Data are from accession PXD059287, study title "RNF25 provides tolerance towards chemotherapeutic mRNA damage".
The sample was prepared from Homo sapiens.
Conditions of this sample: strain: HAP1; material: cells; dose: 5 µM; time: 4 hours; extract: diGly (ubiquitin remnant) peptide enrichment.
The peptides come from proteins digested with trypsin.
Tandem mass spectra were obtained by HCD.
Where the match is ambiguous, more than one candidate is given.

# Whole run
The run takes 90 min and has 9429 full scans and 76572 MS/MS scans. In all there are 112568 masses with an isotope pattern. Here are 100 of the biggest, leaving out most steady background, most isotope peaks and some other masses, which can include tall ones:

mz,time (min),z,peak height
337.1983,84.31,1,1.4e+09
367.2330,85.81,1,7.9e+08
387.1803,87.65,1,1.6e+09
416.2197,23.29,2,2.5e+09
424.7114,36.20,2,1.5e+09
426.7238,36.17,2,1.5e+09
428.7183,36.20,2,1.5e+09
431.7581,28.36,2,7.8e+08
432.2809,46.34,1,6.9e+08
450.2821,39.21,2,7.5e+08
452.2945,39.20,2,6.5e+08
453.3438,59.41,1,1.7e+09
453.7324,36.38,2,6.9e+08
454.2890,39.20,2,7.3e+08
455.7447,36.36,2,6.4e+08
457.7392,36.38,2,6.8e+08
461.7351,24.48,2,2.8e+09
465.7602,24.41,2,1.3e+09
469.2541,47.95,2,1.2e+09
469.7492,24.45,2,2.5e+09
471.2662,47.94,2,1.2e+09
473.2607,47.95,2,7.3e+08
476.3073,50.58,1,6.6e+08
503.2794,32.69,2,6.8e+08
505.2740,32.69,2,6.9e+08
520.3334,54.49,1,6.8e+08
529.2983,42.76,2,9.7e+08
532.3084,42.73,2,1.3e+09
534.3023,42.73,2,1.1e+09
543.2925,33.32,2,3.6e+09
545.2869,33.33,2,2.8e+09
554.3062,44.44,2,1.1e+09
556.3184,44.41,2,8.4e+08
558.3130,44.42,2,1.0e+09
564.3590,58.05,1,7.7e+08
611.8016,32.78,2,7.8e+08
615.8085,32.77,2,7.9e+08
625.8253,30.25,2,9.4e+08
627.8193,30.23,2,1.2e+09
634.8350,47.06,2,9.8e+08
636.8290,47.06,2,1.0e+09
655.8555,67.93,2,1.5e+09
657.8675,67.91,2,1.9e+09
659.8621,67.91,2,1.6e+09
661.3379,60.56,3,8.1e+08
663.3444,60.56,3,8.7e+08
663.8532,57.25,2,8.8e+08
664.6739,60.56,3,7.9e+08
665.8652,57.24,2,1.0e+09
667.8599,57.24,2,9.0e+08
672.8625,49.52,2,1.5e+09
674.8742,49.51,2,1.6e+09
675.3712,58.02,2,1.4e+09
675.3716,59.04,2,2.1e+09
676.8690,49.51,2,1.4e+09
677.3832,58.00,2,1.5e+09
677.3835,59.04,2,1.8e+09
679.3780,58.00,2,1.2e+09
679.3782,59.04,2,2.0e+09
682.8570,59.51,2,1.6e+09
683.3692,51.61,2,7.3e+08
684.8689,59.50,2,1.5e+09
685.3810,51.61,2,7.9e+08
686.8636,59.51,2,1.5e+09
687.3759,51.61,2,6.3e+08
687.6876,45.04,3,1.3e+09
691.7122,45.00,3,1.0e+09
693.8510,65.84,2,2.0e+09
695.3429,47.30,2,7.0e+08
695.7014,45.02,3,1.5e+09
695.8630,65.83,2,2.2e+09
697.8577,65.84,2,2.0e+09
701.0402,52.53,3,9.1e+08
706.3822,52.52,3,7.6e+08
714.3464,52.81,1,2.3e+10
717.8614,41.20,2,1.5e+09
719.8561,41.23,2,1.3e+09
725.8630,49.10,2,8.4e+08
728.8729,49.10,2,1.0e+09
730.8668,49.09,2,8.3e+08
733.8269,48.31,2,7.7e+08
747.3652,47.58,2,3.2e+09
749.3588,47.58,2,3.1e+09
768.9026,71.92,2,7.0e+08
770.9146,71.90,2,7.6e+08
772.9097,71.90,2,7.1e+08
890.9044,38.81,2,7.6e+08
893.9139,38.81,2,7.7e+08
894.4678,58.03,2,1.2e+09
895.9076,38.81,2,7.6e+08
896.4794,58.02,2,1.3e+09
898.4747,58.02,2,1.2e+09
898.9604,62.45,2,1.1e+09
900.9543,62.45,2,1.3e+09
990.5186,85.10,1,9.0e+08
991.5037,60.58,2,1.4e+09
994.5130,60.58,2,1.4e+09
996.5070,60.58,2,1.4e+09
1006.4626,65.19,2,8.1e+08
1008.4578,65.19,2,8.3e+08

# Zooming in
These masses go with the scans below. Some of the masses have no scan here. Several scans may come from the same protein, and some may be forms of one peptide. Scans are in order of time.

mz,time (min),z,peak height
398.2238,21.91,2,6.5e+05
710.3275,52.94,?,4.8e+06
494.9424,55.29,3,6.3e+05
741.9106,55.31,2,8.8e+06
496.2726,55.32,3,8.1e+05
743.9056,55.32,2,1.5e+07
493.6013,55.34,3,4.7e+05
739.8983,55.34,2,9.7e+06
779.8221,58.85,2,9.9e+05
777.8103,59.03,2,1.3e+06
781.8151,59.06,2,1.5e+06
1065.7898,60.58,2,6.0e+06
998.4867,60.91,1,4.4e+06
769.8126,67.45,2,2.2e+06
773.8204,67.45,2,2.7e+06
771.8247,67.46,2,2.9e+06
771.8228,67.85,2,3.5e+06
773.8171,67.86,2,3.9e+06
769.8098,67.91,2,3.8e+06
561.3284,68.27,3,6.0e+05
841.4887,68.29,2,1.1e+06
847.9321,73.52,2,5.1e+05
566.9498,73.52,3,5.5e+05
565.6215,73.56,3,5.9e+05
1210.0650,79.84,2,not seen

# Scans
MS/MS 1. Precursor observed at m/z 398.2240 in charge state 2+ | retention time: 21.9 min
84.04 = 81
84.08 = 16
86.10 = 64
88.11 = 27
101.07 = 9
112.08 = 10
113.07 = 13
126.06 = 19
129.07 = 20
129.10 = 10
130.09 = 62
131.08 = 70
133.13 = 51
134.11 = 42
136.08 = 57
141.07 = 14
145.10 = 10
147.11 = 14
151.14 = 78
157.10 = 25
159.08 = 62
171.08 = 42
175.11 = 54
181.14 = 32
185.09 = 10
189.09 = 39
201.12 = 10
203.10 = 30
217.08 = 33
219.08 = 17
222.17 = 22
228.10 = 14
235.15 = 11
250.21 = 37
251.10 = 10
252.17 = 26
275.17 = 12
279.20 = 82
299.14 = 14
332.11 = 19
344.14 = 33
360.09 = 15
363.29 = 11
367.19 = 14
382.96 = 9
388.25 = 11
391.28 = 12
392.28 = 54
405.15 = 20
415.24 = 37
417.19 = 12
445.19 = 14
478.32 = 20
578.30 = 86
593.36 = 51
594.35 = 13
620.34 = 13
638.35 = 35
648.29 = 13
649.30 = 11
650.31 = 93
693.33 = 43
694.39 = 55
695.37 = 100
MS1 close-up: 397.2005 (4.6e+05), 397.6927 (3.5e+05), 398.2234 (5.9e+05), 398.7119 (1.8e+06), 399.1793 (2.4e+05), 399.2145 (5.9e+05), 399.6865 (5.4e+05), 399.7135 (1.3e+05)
Ions assigned: 86.10 imm L/I | 133.13 y1-18 | 134.11 y1-17 | 151.14 y1 | 175.11 a2 | 185.09 b2-18 | 203.10 b2 | 250.21 y2 | 363.29 y3 | 478.32 y4 | 694.39 y6
Putative IDs:
#1 TTDDIVK(+4), probability 0.99
From: Rab-like protein 6 (RABL6, Q3YEC7)

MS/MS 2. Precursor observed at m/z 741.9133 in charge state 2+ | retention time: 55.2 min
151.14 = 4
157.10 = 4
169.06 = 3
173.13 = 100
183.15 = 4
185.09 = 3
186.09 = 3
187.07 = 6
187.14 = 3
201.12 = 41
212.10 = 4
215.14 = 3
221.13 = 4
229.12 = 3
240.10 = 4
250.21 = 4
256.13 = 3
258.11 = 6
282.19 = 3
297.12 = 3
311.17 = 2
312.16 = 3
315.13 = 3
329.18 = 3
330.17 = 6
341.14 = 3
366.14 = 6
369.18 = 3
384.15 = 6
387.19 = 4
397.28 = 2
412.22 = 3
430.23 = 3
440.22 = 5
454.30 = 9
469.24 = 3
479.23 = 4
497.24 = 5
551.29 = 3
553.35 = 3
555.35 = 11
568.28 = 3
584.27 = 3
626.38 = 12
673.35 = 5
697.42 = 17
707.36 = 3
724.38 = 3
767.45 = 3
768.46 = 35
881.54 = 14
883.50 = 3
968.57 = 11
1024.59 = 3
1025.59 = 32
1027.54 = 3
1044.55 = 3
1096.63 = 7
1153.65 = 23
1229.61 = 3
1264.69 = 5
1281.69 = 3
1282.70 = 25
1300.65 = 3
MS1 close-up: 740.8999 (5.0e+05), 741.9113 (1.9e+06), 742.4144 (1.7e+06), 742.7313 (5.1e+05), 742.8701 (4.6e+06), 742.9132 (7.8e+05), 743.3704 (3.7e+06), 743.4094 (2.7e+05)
Ions assigned: 151.14 y1 | 169.06 int. EG-18 | 173.13 a2 | 186.09 int. GAG | 187.07 int. EG | 201.12 b2 | 229.12 int. VE | 240.10 int. EGA-18 | 250.21 y2 | 258.11 int. EGA | 312.16 b3-18 | 315.13 int. EGAG | 329.18 int. AGSI | 330.17 b3 | 369.18 b4-18 | 387.19 b4 | 397.28 y3 | 440.22 b5-18 | 454.30 y4 | 497.24 b6-18 | 555.35 y5 | 584.27 b7-18 | 626.38 y6 | 697.42 y7 | 768.46 y8 | 881.54 y9 | 968.57 y10 | 1025.59 y11 | 1096.63 y12 | 1153.65 y13 | 1264.69 y14-18 | 1282.70 y14
Putative IDs:
#1 TVEGAGSIAAATGFVK(+4), probability 0.99
From: Alpha-synuclein (SNCA, P37840)

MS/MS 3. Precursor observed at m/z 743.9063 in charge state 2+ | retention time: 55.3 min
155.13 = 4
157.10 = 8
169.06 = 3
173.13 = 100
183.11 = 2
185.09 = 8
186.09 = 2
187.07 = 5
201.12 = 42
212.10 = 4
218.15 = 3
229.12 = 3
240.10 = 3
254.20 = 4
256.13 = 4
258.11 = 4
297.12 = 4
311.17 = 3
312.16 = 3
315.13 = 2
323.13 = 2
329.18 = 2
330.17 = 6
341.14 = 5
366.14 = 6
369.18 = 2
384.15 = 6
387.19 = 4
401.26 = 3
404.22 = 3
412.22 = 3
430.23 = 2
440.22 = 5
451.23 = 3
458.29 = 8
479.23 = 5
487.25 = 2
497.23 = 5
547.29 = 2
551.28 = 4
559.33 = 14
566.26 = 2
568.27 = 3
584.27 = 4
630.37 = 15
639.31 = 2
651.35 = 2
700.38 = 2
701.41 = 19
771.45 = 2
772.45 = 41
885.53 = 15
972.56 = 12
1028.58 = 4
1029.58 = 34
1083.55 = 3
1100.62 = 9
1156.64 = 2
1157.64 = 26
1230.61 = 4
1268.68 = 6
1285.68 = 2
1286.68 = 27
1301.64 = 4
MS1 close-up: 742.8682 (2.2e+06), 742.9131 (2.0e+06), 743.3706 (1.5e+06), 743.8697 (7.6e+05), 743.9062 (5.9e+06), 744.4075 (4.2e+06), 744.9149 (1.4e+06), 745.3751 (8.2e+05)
Compared with scan 2, this peptide measures about 3.99 Da heavier. Shared peaks include that scan's b2, b3 and b4. Shifted by that mass: that scan's y1 to 155.13, y2 to 254.20, y3 to 401.26, y5 to 559.33, y6 to 630.37.
Ions assigned: 155.13 y1 | 169.06 int. EG-18 | 173.13 a2 | 183.11 b2-18 | 187.07 int. EG | 201.12 b2 | 229.12 int. VE | 240.10 int. EGA-18 | 254.20 y2 | 258.11 int. EGA | 312.16 b3-18 | 315.13 int. EGAG | 329.18 int. AGSI | 330.17 b3 | 369.18 b4-18 | 387.19 b4 | 401.26 y3 | 440.22 b5-18 | 497.23 b6-18 | 559.33 y5 | 584.27 b7-18 | 630.37 y6 | 701.41 y7 | 772.45 y8 | 885.53 y9 | 972.56 y10 | 1029.58 y11 | 1100.62 y12 | 1157.64 y13 | 1268.68 y14-18 | 1286.68 y14
Putative IDs:
#1 TVEGAGSIAAATGFVK(+8), probability 0.99
From: Alpha-synuclein (SNCA, P37840)

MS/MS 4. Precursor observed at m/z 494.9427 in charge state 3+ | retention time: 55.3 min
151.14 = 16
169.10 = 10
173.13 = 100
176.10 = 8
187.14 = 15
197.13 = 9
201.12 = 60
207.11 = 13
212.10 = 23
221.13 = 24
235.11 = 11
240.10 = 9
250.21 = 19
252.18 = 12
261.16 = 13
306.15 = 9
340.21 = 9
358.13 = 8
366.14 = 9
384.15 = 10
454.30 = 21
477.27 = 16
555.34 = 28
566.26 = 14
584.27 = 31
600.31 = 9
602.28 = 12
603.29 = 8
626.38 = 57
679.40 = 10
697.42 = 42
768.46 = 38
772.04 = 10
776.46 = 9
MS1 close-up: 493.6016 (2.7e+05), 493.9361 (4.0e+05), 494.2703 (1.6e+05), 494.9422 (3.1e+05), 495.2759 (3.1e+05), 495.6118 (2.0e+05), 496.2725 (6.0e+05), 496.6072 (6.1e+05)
The same neutral mass as scan 2, in a different charge state and at about the same time. Recurring here: that scan's b2, y1, y2, y4, y5, y6, y7 and y8.
Ions assigned: 151.14 y1 | 173.13 a2 | 201.12 b2 | 250.21 y2 | 306.15 int. TGF | 340.21 y7-18^2+ | 454.30 y4 | 555.34 y5 | 584.27 b7-18 | 602.28 b7 | 626.38 y6 | 697.42 y7 | 768.46 y8
Putative IDs:
#1 TVEGAGSIAAATGFVK(+4), probability 0.99
From: Alpha-synuclein (SNCA, P37840)

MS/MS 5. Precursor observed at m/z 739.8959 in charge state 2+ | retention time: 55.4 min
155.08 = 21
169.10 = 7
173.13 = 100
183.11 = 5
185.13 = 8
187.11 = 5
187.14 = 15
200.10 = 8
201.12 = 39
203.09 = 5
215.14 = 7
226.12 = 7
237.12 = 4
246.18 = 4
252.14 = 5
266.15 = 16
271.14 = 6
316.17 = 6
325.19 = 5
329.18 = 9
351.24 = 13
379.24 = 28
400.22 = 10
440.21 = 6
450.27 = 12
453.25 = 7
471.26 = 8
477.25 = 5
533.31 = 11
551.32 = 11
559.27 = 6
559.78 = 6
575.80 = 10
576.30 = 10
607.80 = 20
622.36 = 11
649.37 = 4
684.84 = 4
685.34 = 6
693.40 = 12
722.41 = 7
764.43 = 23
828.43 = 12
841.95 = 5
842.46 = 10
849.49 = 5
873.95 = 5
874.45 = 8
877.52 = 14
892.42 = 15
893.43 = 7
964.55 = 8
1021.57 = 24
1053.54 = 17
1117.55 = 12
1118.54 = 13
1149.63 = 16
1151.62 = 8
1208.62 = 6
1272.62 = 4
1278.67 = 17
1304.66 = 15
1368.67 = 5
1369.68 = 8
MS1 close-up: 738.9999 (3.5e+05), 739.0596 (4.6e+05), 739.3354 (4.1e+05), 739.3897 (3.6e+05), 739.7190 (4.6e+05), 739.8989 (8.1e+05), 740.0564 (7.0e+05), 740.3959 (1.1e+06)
Compared with scan 4, this peptide measures about 4.03 Da lighter. Shared peaks include that scan's b2. Moved by the same mass: scan 4's y2 to 246.18, y4 to 450.27, y5 to 551.32, y6 to 622.36, y7 to 693.40.
Ions assigned: 173.13 a2 | 183.11 b2-18 | 185.13 int. IA | 201.12 b2 | 246.18 y2 | 329.18 int. AGSI | 440.21 b5-18 | 450.27 y4 | 533.31 y5-18 | 551.32 y5 | 622.36 y6 | 693.40 y7 | 764.43 y8 | 877.52 y9 | 964.55 y10 | 1021.57 y11 | 1149.63 y13 | 1278.67 y14
Putative IDs:
#1 TVEGAGSIAAATGFVK, probability 0.99
From: Alpha-synuclein (SNCA, P37840)

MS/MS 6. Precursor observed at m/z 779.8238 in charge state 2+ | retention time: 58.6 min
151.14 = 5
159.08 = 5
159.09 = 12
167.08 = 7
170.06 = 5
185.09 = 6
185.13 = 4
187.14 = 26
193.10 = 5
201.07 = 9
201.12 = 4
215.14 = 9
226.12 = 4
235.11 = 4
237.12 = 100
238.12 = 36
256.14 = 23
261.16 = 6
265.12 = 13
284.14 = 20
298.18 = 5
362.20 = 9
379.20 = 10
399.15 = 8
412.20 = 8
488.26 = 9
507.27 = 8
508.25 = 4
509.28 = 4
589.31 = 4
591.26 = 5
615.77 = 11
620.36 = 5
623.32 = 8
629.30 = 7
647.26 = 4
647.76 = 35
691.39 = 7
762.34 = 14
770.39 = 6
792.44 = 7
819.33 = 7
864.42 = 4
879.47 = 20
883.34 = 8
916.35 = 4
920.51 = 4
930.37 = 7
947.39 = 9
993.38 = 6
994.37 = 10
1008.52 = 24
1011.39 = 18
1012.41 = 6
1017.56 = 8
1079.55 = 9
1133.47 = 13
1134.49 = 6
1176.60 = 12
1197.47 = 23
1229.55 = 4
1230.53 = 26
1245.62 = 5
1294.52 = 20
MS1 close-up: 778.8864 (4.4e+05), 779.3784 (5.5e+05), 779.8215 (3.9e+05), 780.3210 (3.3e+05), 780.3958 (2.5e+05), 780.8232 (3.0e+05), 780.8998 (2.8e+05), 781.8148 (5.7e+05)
Ions assigned: 151.14 y1 | 159.09 imm W | 237.12 a2 | 265.12 b2 | 379.20 y2 | 412.20 int. PWQ | 615.77 y8-64^2+ | 647.76 y8^2+ | 819.33 y5-64 | 883.34 y5 | 947.39 y6-64 | 993.38 y6-18 | 1011.39 y6 | 1133.47 y7-64 | 1197.47 y7 | 1230.53 y8-64 | 1294.52 y8
Putative IDs:
#1 TYPWQC[+125.0477]M[+15.9949]EC[+125.0477]K[+4.0251], probability 0.85
From: PHD finger protein 10 (PHF10, Q8WUB8)

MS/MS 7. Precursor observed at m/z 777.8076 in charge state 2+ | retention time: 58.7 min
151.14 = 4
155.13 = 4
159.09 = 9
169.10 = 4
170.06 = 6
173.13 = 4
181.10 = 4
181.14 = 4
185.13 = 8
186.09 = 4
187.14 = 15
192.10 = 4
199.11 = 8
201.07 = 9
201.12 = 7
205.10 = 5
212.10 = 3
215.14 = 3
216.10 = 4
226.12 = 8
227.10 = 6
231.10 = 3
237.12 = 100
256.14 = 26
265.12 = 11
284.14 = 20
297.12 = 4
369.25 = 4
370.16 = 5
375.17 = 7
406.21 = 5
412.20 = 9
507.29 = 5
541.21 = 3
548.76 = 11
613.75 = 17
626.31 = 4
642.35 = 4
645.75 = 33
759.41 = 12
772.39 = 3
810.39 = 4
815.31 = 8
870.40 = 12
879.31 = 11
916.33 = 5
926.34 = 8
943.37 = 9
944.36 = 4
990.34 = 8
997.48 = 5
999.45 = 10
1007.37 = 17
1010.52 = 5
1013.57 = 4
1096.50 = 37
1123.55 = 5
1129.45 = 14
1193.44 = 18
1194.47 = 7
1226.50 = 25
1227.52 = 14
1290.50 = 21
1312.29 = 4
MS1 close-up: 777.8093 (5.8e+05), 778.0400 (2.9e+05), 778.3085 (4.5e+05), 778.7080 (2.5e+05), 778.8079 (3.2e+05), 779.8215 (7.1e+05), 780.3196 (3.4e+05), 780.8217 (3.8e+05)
Relative to scan 6, this peptide measures about 4.03 Da lighter. Recurring here: scan 6's b2. Shifted by that mass: that scan's y2 to 375.17, y5 to 879.31, y6 to 1007.37, y7 to 1193.44, y8 to 1290.50.
Ions assigned: 159.09 imm W | 237.12 a2 | 265.12 b2 | 375.17 y2 | 412.20 int. PWQ | 613.75 y8-64^2+ | 645.75 y8^2+ | 815.31 y5-64 | 879.31 y5 | 916.33 int. PWQC[+125.0477]M[+15.9949]E | 943.37 y6-64 | 990.34 y6-17 | 1007.37 y6 | 1129.45 y7-64 | 1193.44 y7 | 1226.50 y8-64 | 1290.50 y8
Putative IDs:
#1 TYPWQC[+125.0477]M[+15.9949]EC[+125.0477]K, probability 0.90
From: PHD finger protein 10 (PHF10, Q8WUB8)

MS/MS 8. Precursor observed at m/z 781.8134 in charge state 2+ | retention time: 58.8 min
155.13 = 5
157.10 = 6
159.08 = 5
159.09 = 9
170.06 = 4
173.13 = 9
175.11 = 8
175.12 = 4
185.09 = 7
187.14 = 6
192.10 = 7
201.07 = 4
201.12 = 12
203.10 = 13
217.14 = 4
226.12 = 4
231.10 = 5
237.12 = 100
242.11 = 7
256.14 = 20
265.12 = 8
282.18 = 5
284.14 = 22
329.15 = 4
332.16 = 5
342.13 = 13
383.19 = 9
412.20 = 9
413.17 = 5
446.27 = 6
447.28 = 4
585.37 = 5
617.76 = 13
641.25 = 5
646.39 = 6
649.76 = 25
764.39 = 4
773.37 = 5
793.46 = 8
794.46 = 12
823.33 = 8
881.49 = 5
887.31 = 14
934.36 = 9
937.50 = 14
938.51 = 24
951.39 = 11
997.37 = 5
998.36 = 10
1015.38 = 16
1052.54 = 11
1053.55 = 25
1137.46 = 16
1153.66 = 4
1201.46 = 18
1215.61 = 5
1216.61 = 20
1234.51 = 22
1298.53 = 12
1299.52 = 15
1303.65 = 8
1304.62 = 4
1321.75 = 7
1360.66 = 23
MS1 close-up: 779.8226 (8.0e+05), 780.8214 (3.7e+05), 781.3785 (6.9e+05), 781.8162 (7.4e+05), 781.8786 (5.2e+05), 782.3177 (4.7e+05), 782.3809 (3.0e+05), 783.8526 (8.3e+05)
Against scan 7, the neutral mass is about 8.01 Da heavier. Shared peaks include that scan's b2. Shifted by that mass, divided by the ion's charge: that scan's y2 to 383.19, y6 to 1015.38, y7 to 1201.46, y8^2+ to 649.76.
Ions assigned: 155.13 y1 | 159.09 imm W | 237.12 a2 | 265.12 b2 | 383.19 y2 | 412.20 int. PWQ | 617.76 y8-64^2+ | 641.25 y4-18 | 649.76 y8^2+ | 997.37 y6-18 | 1015.38 y6 | 1137.46 y7-64 | 1201.46 y7 | 1234.51 y8-64
Putative IDs:
#1 TYPWQC[+125.0477]M[+15.9949]EC[+125.0477]K[+8.0142], probability 0.90
From: PHD finger protein 10 (PHF10, Q8WUB8)

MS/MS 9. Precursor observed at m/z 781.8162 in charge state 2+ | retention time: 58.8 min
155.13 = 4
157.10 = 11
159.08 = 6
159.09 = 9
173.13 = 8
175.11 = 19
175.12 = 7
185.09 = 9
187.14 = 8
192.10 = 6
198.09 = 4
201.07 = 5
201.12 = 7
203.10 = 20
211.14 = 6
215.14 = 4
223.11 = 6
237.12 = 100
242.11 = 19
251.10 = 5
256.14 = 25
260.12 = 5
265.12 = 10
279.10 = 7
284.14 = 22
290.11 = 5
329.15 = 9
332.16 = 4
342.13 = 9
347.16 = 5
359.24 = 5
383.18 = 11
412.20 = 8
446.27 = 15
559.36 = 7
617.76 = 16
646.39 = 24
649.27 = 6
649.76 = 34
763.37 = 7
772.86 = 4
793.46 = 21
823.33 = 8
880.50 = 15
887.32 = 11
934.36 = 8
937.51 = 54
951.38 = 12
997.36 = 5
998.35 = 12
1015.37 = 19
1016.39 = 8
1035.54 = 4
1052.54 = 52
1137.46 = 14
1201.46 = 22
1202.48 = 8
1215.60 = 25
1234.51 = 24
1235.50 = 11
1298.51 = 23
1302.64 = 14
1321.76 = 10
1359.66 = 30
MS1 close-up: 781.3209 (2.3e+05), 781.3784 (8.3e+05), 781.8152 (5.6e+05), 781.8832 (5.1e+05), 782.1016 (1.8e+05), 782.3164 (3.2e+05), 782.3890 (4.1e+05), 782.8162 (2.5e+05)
The same precursor as scan 8 and at about the same time. The peaks in common include scan 8's b2, y1, y2, y6, y7 and y8^2+.
Ions assigned: 155.13 y1 | 159.09 imm W | 237.12 a2 | 265.12 b2 | 383.18 y2 | 412.20 int. PWQ | 617.76 y8-64^2+ | 649.76 y8^2+ | 887.32 y5 | 951.38 y6-64 | 997.36 y6-18 | 998.35 y6-17 | 1015.37 y6 | 1137.46 y7-64 | 1201.46 y7 | 1234.51 y8-64 | 1298.51 y8
Putative IDs:
#1 TYPWQC[+125.0477]M[+15.9949]EC[+125.0477]K[+8.0142], probability 0.85
From: PHD finger protein 10 (PHF10, Q8WUB8)

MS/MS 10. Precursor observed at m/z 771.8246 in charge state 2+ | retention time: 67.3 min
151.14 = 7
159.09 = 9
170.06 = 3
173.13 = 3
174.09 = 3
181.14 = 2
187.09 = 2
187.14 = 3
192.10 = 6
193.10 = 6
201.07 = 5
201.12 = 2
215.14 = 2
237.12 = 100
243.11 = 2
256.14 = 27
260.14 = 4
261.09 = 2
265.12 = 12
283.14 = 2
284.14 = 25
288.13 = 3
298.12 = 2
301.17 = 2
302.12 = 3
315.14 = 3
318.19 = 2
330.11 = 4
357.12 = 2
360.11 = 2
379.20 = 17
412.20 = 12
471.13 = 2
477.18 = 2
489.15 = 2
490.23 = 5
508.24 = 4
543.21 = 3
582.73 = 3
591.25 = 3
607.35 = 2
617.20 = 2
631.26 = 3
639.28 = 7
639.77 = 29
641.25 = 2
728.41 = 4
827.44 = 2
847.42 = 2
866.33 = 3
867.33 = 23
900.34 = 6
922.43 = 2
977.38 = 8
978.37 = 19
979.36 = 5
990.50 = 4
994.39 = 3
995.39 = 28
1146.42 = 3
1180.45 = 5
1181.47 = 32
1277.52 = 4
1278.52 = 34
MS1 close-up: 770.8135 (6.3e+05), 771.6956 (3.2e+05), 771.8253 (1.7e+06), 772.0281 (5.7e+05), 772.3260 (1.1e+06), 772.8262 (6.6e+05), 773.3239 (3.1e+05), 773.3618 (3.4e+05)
Relative to scan 6, the neutral mass is about 16.00 Da lighter. The peaks in common include scan 6's b2, y1 and y2. Moved by the same mass, divided by the ion's charge: that scan's y5 to 867.33, y6 to 995.39, y7 to 1181.47, y8 to 1278.52, y8^2+ to 639.77.
Ions assigned: 151.14 y1 | 159.09 imm W | 237.12 a2 | 256.14 int. PW-28 | 261.09 int. ME | 265.12 b2 | 284.14 int. PW | 315.14 int. WQ | 357.12 int. QC[+125.0477] | 360.11 int. C[+125.0477]M | 379.20 y2 | 412.20 int. PWQ | 489.15 int. C[+125.0477]ME | 490.23 y3-18 | 508.24 y3 | 543.21 int. WQC[+125.0477] | 582.73 y7-17^2+ | 591.25 y7^2+ | 631.26 y8-17^2+ | 639.28 y4 | 639.77 y8^2+ | 867.33 y5 | 900.34 int. PWQC[+125.0477]ME | 977.38 y6-18 | 978.37 y6-17 | 995.39 y6 | 1181.47 y7 | 1278.52 y8
Putative IDs:
#1 TYPWQC[+125.0477]MEC[+125.0477]K[+4.0251], probability 0.90
From: PHD finger protein 10 (PHF10, Q8WUB8)

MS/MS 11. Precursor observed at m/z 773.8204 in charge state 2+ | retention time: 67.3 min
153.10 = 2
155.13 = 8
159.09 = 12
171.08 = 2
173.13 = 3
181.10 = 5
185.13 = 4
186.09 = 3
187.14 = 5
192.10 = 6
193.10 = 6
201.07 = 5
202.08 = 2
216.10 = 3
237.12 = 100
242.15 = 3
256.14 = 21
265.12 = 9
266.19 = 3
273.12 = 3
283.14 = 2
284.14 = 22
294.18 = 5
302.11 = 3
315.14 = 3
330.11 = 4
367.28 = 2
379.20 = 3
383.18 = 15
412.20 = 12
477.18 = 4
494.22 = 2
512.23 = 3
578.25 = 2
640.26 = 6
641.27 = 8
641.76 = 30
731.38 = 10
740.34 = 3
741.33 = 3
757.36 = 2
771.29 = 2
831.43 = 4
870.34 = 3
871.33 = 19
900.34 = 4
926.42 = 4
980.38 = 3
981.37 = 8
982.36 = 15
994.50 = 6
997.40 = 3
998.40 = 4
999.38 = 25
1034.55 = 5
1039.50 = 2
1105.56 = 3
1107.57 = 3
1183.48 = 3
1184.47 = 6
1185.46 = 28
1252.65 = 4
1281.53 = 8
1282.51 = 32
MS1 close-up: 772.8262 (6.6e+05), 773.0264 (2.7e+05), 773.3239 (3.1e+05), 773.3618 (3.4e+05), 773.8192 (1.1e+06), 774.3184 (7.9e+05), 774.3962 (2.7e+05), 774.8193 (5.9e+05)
Against scan 8, the neutral mass is about 15.99 Da lighter. Recurring here: scan 8's b2, y1 and y2. Moved by the same mass, divided by the ion's charge: that scan's y6 to 999.38, y7 to 1185.46, y8^2+ to 641.76.
Ions assigned: 155.13 y1 | 159.09 imm W | 237.12 a2 | 256.14 int. PW-28 | 265.12 b2 | 284.14 int. PW | 383.18 y2 | 412.20 int. PWQ | 494.22 y3-18 | 512.23 y3 | 640.26 int. PWQC[+125.0477] | 641.76 y8^2+ | 871.33 y5 | 900.34 int. PWQC[+125.0477]ME | 981.37 y6-18 | 982.36 y6-17 | 999.38 y6 | 1185.46 y7 | 1282.51 y8
Putative IDs:
#1 TYPWQC[+125.0477]MEC[+125.0477]K[+8.0142], probability 0.90
From: PHD finger protein 10 (PHF10, Q8WUB8)

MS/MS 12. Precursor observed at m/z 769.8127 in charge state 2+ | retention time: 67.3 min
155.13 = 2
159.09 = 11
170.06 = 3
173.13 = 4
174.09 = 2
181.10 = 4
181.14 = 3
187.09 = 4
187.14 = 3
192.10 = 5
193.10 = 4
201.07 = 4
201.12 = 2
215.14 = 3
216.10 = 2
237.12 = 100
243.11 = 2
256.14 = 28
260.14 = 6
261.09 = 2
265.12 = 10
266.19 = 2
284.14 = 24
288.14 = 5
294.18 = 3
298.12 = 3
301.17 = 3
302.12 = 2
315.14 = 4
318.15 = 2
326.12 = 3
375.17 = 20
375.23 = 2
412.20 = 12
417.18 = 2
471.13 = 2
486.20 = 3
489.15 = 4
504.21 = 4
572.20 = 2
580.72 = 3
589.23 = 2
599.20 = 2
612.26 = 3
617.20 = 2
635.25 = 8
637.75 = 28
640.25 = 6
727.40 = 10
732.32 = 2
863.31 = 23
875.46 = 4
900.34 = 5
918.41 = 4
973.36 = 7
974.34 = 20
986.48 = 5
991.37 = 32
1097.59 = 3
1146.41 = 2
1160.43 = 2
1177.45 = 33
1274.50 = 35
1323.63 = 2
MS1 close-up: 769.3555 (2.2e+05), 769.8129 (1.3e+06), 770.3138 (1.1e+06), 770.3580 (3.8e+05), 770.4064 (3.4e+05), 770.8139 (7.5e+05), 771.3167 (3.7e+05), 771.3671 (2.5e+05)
Compared with scan 10, this peptide measures about 4.02 Da lighter. The peaks in common include scan 10's b2. Shifted by that mass: scan 10's y2 to 375.17, y3 to 504.21, y4 to 635.25, y5 to 863.31, y6 to 991.37.
Ions assigned: 159.09 imm W | 237.12 a2 | 256.14 int. PW-28 | 261.09 int. ME | 265.12 b2 | 284.14 int. PW | 375.17 y2 | 412.20 int. PWQ | 471.13 int. C[+125.0477]ME-18 | 486.20 y3-18 | 489.15 int. C[+125.0477]ME | 504.21 y3 | 580.72 y7-17^2+ | 589.23 y7^2+ | 617.20 int. QC[+125.0477]ME | 635.25 y4 | 637.75 y8^2+ | 640.25 int. PWQC[+125.0477] | 863.31 y5 | 900.34 int. PWQC[+125.0477]ME | 973.36 y6-18 | 974.34 y6-17 | 991.37 y6 | 1160.43 y7-17 | 1177.45 y7 | 1274.50 y8
Putative IDs:
#1 TYPWQC[+125.0477]MEC[+125.0477]K, probability 0.90
From: PHD finger protein 10 (PHF10, Q8WUB8)

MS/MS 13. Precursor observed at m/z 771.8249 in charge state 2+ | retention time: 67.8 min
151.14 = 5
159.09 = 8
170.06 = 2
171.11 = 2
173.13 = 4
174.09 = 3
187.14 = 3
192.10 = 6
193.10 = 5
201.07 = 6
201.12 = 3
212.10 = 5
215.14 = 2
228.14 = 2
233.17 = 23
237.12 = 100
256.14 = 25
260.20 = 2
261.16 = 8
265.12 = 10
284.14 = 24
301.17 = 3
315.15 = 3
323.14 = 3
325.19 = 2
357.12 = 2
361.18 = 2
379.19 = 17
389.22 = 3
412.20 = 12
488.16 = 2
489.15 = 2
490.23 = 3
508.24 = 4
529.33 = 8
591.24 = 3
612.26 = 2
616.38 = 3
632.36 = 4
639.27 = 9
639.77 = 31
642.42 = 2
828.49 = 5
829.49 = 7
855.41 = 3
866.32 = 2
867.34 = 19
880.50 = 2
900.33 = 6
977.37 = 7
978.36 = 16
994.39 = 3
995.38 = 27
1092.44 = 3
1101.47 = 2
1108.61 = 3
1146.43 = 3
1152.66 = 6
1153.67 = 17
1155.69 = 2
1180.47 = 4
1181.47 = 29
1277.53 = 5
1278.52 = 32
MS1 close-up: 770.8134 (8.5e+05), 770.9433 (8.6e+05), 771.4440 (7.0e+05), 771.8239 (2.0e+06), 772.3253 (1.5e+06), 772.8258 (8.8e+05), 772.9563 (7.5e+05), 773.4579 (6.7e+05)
The same precursor as scan 10 and at about the same time. Shared peaks include that scan's y1, y2, y3, y5, y7, y7^2+, y8 and y8^2+.
Ions assigned: 151.14 y1 | 159.09 imm W | 237.12 a2 | 256.14 int. PW-28 | 265.12 b2 | 284.14 int. PW | 315.15 int. WQ | 357.12 int. QC[+125.0477] | 361.18 y2-18 | 379.19 y2 | 412.20 int. PWQ | 488.16 int. QC[+125.0477]M | 489.15 int. C[+125.0477]ME | 490.23 y3-18 | 508.24 y3 | 591.24 y7^2+ | 639.77 y8^2+ | 867.34 y5 | 978.36 y6-17 | 1146.43 b8-18 | 1181.47 y7 | 1278.52 y8
Putative IDs:
#1 TYPWQC[+125.0477]MEC[+125.0477]K[+4.0251], probability 0.90
From: PHD finger protein 10 (PHF10, Q8WUB8)

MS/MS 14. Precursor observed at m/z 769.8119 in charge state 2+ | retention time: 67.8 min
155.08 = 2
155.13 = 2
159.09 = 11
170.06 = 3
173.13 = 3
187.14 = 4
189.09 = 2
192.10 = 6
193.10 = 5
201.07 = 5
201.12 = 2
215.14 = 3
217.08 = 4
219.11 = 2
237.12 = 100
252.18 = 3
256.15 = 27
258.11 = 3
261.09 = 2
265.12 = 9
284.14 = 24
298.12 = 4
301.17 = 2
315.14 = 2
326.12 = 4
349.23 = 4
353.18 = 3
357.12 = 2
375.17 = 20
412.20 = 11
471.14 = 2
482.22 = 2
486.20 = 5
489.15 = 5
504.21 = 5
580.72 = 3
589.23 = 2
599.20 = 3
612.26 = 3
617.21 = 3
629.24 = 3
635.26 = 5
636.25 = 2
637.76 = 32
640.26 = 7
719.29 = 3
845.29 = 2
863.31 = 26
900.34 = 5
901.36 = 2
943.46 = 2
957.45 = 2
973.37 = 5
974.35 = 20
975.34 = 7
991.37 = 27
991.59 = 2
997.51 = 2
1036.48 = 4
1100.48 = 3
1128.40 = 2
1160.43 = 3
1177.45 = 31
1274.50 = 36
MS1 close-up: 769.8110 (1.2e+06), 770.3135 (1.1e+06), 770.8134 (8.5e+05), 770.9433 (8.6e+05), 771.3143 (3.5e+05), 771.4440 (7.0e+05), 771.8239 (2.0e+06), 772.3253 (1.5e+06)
Same precursor as scan 12 and at about the same time. Shared peaks include that scan's y3, y4, y5, y6, y7, y7^2+, y8 and y8^2+.
Ions assigned: 159.09 imm W | 237.12 a2 | 256.15 int. PW-28 | 261.09 int. ME | 265.12 b2 | 284.14 int. PW | 315.14 int. WQ | 375.17 y2 | 412.20 int. PWQ | 471.14 int. C[+125.0477]ME-18 | 486.20 y3-18 | 489.15 int. C[+125.0477]ME | 504.21 y3 | 580.72 y7-17^2+ | 589.23 y7^2+ | 617.21 int. QC[+125.0477]ME | 629.24 y8-17^2+ | 635.26 y4 | 637.76 y8^2+ | 640.26 int. PWQC[+125.0477] | 719.29 y9^2+ | 845.29 y5-18 | 863.31 y5 | 900.34 int. PWQC[+125.0477]ME | 973.37 y6-18 | 974.35 y6-17 | 991.37 y6 | 1160.43 y7-17 | 1177.45 y7 | 1274.50 y8
Putative IDs:
#1 TYPWQC[+125.0477]MEC[+125.0477]K, probability 0.90
From: PHD finger protein 10 (PHF10, Q8WUB8)

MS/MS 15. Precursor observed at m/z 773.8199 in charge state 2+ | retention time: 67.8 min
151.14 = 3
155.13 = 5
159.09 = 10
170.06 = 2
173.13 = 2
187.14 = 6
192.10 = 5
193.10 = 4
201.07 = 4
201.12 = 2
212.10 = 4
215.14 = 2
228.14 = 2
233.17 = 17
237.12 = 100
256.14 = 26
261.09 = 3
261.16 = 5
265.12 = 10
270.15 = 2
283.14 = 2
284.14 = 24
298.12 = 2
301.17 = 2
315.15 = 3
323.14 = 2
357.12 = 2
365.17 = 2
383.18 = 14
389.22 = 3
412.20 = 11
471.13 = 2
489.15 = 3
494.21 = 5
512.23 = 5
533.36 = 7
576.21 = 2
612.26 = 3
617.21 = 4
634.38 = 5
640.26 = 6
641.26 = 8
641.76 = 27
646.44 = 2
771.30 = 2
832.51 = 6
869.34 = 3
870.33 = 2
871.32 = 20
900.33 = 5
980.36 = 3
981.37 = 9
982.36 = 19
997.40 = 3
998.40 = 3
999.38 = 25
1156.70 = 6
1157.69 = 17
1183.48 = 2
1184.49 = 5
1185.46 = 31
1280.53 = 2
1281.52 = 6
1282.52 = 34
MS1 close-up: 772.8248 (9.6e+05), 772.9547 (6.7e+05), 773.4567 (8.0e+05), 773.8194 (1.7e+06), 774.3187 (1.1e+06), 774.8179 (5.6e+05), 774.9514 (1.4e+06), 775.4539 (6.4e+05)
Same precursor as scan 11 and at about the same time. Shared peaks include that scan's y1, y2, y3, y5, y6, y7, y8 and y8^2+.
Ions assigned: 155.13 y1 | 159.09 imm W | 237.12 a2 | 256.14 int. PW-28 | 261.09 int. ME | 265.12 b2 | 284.14 int. PW | 315.15 int. WQ | 357.12 int. QC[+125.0477] | 365.17 y2-18 | 383.18 y2 | 412.20 int. PWQ | 489.15 int. C[+125.0477]ME | 494.21 y3-18 | 512.23 y3 | 617.21 int. QC[+125.0477]ME | 640.26 int. PWQC[+125.0477] | 641.76 y8^2+ | 771.30 int. PWQC[+125.0477]M | 871.32 y5 | 900.33 int. PWQC[+125.0477]ME | 981.37 y6-18 | 982.36 y6-17 | 999.38 y6 | 1185.46 y7 | 1282.52 y8
Putative IDs:
#1 TYPWQC[+125.0477]MEC[+125.0477]K[+8.0142], probability 0.90
From: PHD finger protein 10 (PHF10, Q8WUB8)

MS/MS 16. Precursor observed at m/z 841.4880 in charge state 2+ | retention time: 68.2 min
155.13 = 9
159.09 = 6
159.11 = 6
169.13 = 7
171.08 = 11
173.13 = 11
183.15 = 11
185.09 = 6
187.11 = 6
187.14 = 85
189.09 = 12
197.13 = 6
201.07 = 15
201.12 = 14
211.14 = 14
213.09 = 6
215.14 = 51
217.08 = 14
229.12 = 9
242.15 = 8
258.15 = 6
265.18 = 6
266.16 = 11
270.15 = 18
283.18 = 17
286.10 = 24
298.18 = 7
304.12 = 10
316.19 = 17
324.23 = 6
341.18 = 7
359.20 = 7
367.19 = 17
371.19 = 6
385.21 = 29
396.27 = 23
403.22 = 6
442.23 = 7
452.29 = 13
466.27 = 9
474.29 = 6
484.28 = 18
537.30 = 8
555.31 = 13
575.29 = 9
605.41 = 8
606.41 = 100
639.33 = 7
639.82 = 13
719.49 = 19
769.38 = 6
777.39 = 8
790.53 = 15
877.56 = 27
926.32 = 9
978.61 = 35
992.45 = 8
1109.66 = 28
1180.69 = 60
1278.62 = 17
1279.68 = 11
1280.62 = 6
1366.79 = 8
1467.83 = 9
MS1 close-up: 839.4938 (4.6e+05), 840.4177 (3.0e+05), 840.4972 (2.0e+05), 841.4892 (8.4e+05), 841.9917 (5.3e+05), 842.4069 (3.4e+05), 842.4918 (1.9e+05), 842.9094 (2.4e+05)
Ions assigned: 155.13 y1 | 171.08 int. TS-18 | 183.15 int. LP-28 | 187.14 a2 | 189.09 int. TS | 197.13 b2-18 | 211.14 int. LP | 215.14 b2 | 242.15 int. IQ | 258.15 int. SVA | 265.18 y2-18 | 266.16 y2-17 | 283.18 y2 | 298.18 b3-18 | 316.19 b3 | 324.23 int. LPI | 359.20 int. TSVA | 385.21 b4-18 | 396.27 y3 | 403.22 b4 | 452.29 int. PIIQ | 484.28 b5-18 | 555.31 b6-18 | 606.41 y5 | 719.49 y6 | 790.53 y7 | 877.56 y8 | 978.61 y9 | 1109.66 y10 | 1180.69 y11 | 1366.79 y13 | 1467.83 y14
Putative IDs:
#1 TITSVAMTSALPIIQK(+8), probability 0.99
From: Perilipin-2 (PLIN2, Q99541)

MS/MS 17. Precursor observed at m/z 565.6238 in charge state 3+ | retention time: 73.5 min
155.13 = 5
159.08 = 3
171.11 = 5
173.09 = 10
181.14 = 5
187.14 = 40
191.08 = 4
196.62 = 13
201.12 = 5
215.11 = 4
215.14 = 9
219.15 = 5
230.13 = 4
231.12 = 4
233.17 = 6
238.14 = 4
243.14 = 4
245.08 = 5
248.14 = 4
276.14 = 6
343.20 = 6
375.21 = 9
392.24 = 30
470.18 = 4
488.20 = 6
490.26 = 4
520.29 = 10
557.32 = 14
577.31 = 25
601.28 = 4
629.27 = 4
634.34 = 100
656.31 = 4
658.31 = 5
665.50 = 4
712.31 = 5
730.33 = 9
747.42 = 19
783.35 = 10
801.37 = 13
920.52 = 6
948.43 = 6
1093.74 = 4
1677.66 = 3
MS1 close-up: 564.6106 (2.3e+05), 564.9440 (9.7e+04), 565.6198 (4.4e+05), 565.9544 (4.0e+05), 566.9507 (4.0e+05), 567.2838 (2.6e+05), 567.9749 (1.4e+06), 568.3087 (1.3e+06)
Ions assigned: 171.11 int. LG | 173.09 b2 | 181.14 y1 | 196.62 y4^2+ | 215.14 int. EL-28 | 243.14 int. EL | 245.08 int. DE | 375.21 y4-17 | 392.24 y4 | 470.18 b5-18 | 488.20 b5 | 520.29 y6 | 577.31 y7 | 634.34 y8 | 712.31 b7-18 | 730.33 b7 | 747.42 y9 | 783.35 b8-18 | 801.37 b8 | 948.43 b9
Putative IDs:
#1 TAADELEAFLGGGAPGGR(+6), probability 0.99
From: Rab-like protein 6 (RABL6, Q3YEC7)

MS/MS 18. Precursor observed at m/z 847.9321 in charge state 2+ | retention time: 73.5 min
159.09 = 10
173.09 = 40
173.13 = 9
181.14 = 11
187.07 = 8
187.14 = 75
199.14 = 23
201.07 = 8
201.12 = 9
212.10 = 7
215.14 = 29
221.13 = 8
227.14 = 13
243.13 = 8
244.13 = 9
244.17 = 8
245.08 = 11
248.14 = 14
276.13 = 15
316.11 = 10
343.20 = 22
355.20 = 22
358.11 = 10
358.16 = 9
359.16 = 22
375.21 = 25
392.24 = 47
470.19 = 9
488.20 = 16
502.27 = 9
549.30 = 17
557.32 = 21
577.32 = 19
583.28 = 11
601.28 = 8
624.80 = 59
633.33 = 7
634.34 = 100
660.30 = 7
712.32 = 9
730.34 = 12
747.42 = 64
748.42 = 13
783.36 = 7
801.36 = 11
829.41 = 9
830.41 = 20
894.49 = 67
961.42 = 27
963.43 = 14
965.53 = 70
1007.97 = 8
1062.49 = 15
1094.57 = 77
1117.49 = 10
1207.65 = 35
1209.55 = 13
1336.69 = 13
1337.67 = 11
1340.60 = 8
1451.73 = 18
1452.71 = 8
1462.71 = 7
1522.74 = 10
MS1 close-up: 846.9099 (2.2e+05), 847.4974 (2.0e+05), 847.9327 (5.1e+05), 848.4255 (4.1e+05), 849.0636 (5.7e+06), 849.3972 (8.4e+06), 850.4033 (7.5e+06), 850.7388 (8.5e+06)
The same neutral mass as scan 17, in a different charge state and at about the same time. Shared peaks include that scan's b2, b5, b8, y1, y4, y7, y8 and y9.
Ions assigned: 173.09 b2 | 181.14 y1 | 187.07 int. AD | 212.10 int. PGG | 215.14 int. EL-28 | 243.13 int. EL | 244.13 b3 | 245.08 int. DE | 316.11 int. ADE | 358.16 int. DEL | 359.16 b4 | 375.21 y4-17 | 392.24 y4 | 470.19 b5-18 | 488.20 b5 | 577.32 y7 | 583.28 b6-18 | 634.34 y8 | 712.32 b7-18 | 747.42 y9 | 783.36 b8-18 | 801.36 b8 | 894.49 y10 | 965.53 y11 | 1094.57 y12 | 1207.65 y13 | 1336.69 y14 | 1451.73 y15
Putative IDs:
#1 TAADELEAFLGGGAPGGR(+6), probability 0.99
From: Rab-like protein 6 (RABL6, Q3YEC7)

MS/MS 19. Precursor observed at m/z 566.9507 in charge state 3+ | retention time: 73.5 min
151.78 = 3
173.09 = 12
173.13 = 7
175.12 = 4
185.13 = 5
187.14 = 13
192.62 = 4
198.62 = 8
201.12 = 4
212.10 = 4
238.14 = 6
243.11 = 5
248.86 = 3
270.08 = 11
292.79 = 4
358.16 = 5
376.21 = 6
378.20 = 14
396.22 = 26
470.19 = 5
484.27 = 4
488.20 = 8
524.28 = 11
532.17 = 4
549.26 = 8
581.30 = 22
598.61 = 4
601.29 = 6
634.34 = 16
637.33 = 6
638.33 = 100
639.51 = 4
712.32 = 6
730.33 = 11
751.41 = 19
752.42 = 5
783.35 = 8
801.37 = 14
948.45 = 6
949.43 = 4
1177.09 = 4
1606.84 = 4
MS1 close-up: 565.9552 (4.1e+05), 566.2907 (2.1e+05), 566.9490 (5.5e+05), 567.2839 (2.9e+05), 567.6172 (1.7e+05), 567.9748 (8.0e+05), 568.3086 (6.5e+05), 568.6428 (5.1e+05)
Against scan 18, this peptide measures about 3.98 Da heavier. Shared peaks include scan 18's b2, b5 and b8. Moved by the same mass: scan 18's y4 to 396.22, y7 to 581.30, y8 to 638.33, y9 to 751.41.
Ions assigned: 173.09 b2 | 185.13 y1 | 198.62 y4^2+ | 212.10 int. PGG | 243.11 int. GGGA | 358.16 int. DEL | 376.21 y9^2+ | 396.22 y4 | 470.19 b5-18 | 488.20 b5 | 524.28 y6 | 581.30 y7 | 601.29 b6 | 638.33 y8 | 712.32 b7-18 | 730.33 b7 | 751.41 y9 | 783.35 b8-18 | 801.37 b8
Putative IDs:
#1 TAADELEAFLGGGAPGGR(+10), probability 0.99
From: Rab-like protein 6 (RABL6, Q3YEC7)

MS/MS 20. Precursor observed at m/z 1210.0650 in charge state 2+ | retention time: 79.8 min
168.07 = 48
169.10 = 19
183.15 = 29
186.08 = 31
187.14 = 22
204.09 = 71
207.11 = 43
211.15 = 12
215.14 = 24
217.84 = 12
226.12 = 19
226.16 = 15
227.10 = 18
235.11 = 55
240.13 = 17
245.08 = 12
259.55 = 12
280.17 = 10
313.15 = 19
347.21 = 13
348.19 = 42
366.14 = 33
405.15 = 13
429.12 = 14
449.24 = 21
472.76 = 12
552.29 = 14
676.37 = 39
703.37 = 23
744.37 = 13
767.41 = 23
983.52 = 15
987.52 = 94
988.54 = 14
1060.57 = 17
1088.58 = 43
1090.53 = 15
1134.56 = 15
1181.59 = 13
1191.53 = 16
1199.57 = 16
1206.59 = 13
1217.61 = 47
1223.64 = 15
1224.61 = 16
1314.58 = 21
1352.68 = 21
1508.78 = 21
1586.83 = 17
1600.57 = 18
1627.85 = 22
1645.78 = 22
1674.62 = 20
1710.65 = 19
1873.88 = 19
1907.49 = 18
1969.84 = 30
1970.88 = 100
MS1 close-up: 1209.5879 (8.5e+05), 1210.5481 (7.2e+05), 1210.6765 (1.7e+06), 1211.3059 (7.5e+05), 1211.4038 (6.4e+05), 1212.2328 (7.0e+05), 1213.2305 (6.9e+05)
Ions assigned: 207.11 a2 | 235.11 b2 | 348.19 b3 | 449.24 b4 | 676.37 y5 | 987.52 y8 | 1088.58 y9 | 1199.57 y10-18 | 1217.61 y10 | 1645.78 y13 | 1970.88 y15
Putative IDs:
#1 SFLTPC[+125.0477]C[+125.0477]SLETPVDSQLYR[+10.0083], probability 0.90
From: FAST kinase domain-containing protein 3, mitochondrial (FASTKD3, Q14CZ7)

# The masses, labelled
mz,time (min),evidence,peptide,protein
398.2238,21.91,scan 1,TTDDIVK(+4),RABL6
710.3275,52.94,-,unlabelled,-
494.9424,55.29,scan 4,TVEGAGSIAAATGFVK(+4),SNCA
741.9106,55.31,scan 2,TVEGAGSIAAATGFVK(+4),SNCA
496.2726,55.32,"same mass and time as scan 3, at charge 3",TVEGAGSIAAATGFVK(+8),SNCA
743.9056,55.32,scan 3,TVEGAGSIAAATGFVK(+8),SNCA
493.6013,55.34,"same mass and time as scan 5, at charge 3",TVEGAGSIAAATGFVK,SNCA
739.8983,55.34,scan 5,TVEGAGSIAAATGFVK,SNCA
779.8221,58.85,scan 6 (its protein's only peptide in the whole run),TYPWQC[+125.0477]M[+15.9949]EC[+125.0477]K[+4.0251],PHF10 (rests on one peptide)
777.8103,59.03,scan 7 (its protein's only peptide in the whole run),TYPWQC[+125.0477]M[+15.9949]EC[+125.0477]K,PHF10 (rests on one peptide)
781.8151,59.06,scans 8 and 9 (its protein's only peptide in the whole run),TYPWQC[+125.0477]M[+15.9949]EC[+125.0477]K[+8.0142],PHF10 (rests on one peptide)
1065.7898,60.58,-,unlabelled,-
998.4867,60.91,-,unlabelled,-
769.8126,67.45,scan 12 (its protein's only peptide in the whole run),TYPWQC[+125.0477]MEC[+125.0477]K,PHF10 (rests on one peptide)
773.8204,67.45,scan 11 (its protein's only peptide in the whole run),TYPWQC[+125.0477]MEC[+125.0477]K[+8.0142],PHF10 (rests on one peptide)
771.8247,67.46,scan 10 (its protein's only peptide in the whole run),TYPWQC[+125.0477]MEC[+125.0477]K[+4.0251],PHF10 (rests on one peptide)
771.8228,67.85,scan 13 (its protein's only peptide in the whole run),TYPWQC[+125.0477]MEC[+125.0477]K[+4.0251],PHF10 (rests on one peptide)
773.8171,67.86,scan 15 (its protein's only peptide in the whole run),TYPWQC[+125.0477]MEC[+125.0477]K[+8.0142],PHF10 (rests on one peptide)
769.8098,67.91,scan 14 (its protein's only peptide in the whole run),TYPWQC[+125.0477]MEC[+125.0477]K,PHF10 (rests on one peptide)
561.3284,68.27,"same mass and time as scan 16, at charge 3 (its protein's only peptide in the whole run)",TITSVAMTSALPIIQK(+8),PLIN2 (rests on one peptide)
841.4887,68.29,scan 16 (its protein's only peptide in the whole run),TITSVAMTSALPIIQK(+8),PLIN2 (rests on one peptide)
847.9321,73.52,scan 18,TAADELEAFLGGGAPGGR(+6),RABL6
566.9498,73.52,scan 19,TAADELEAFLGGGAPGGR(+10),RABL6
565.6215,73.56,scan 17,TAADELEAFLGGGAPGGR(+6),RABL6
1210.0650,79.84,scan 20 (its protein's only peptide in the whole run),SFLTPC[+125.0477]C[+125.0477]SLETPVDSQLYR[+10.0083],FASTKD3 (rests on one peptide)

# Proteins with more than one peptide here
- Scans 1, 17, 18 and 19: 2 peptides of Rab-like protein 6 (RABL6, Q3YEC7). These scans cover residues 89-95 and 702-719 of its 729 residues.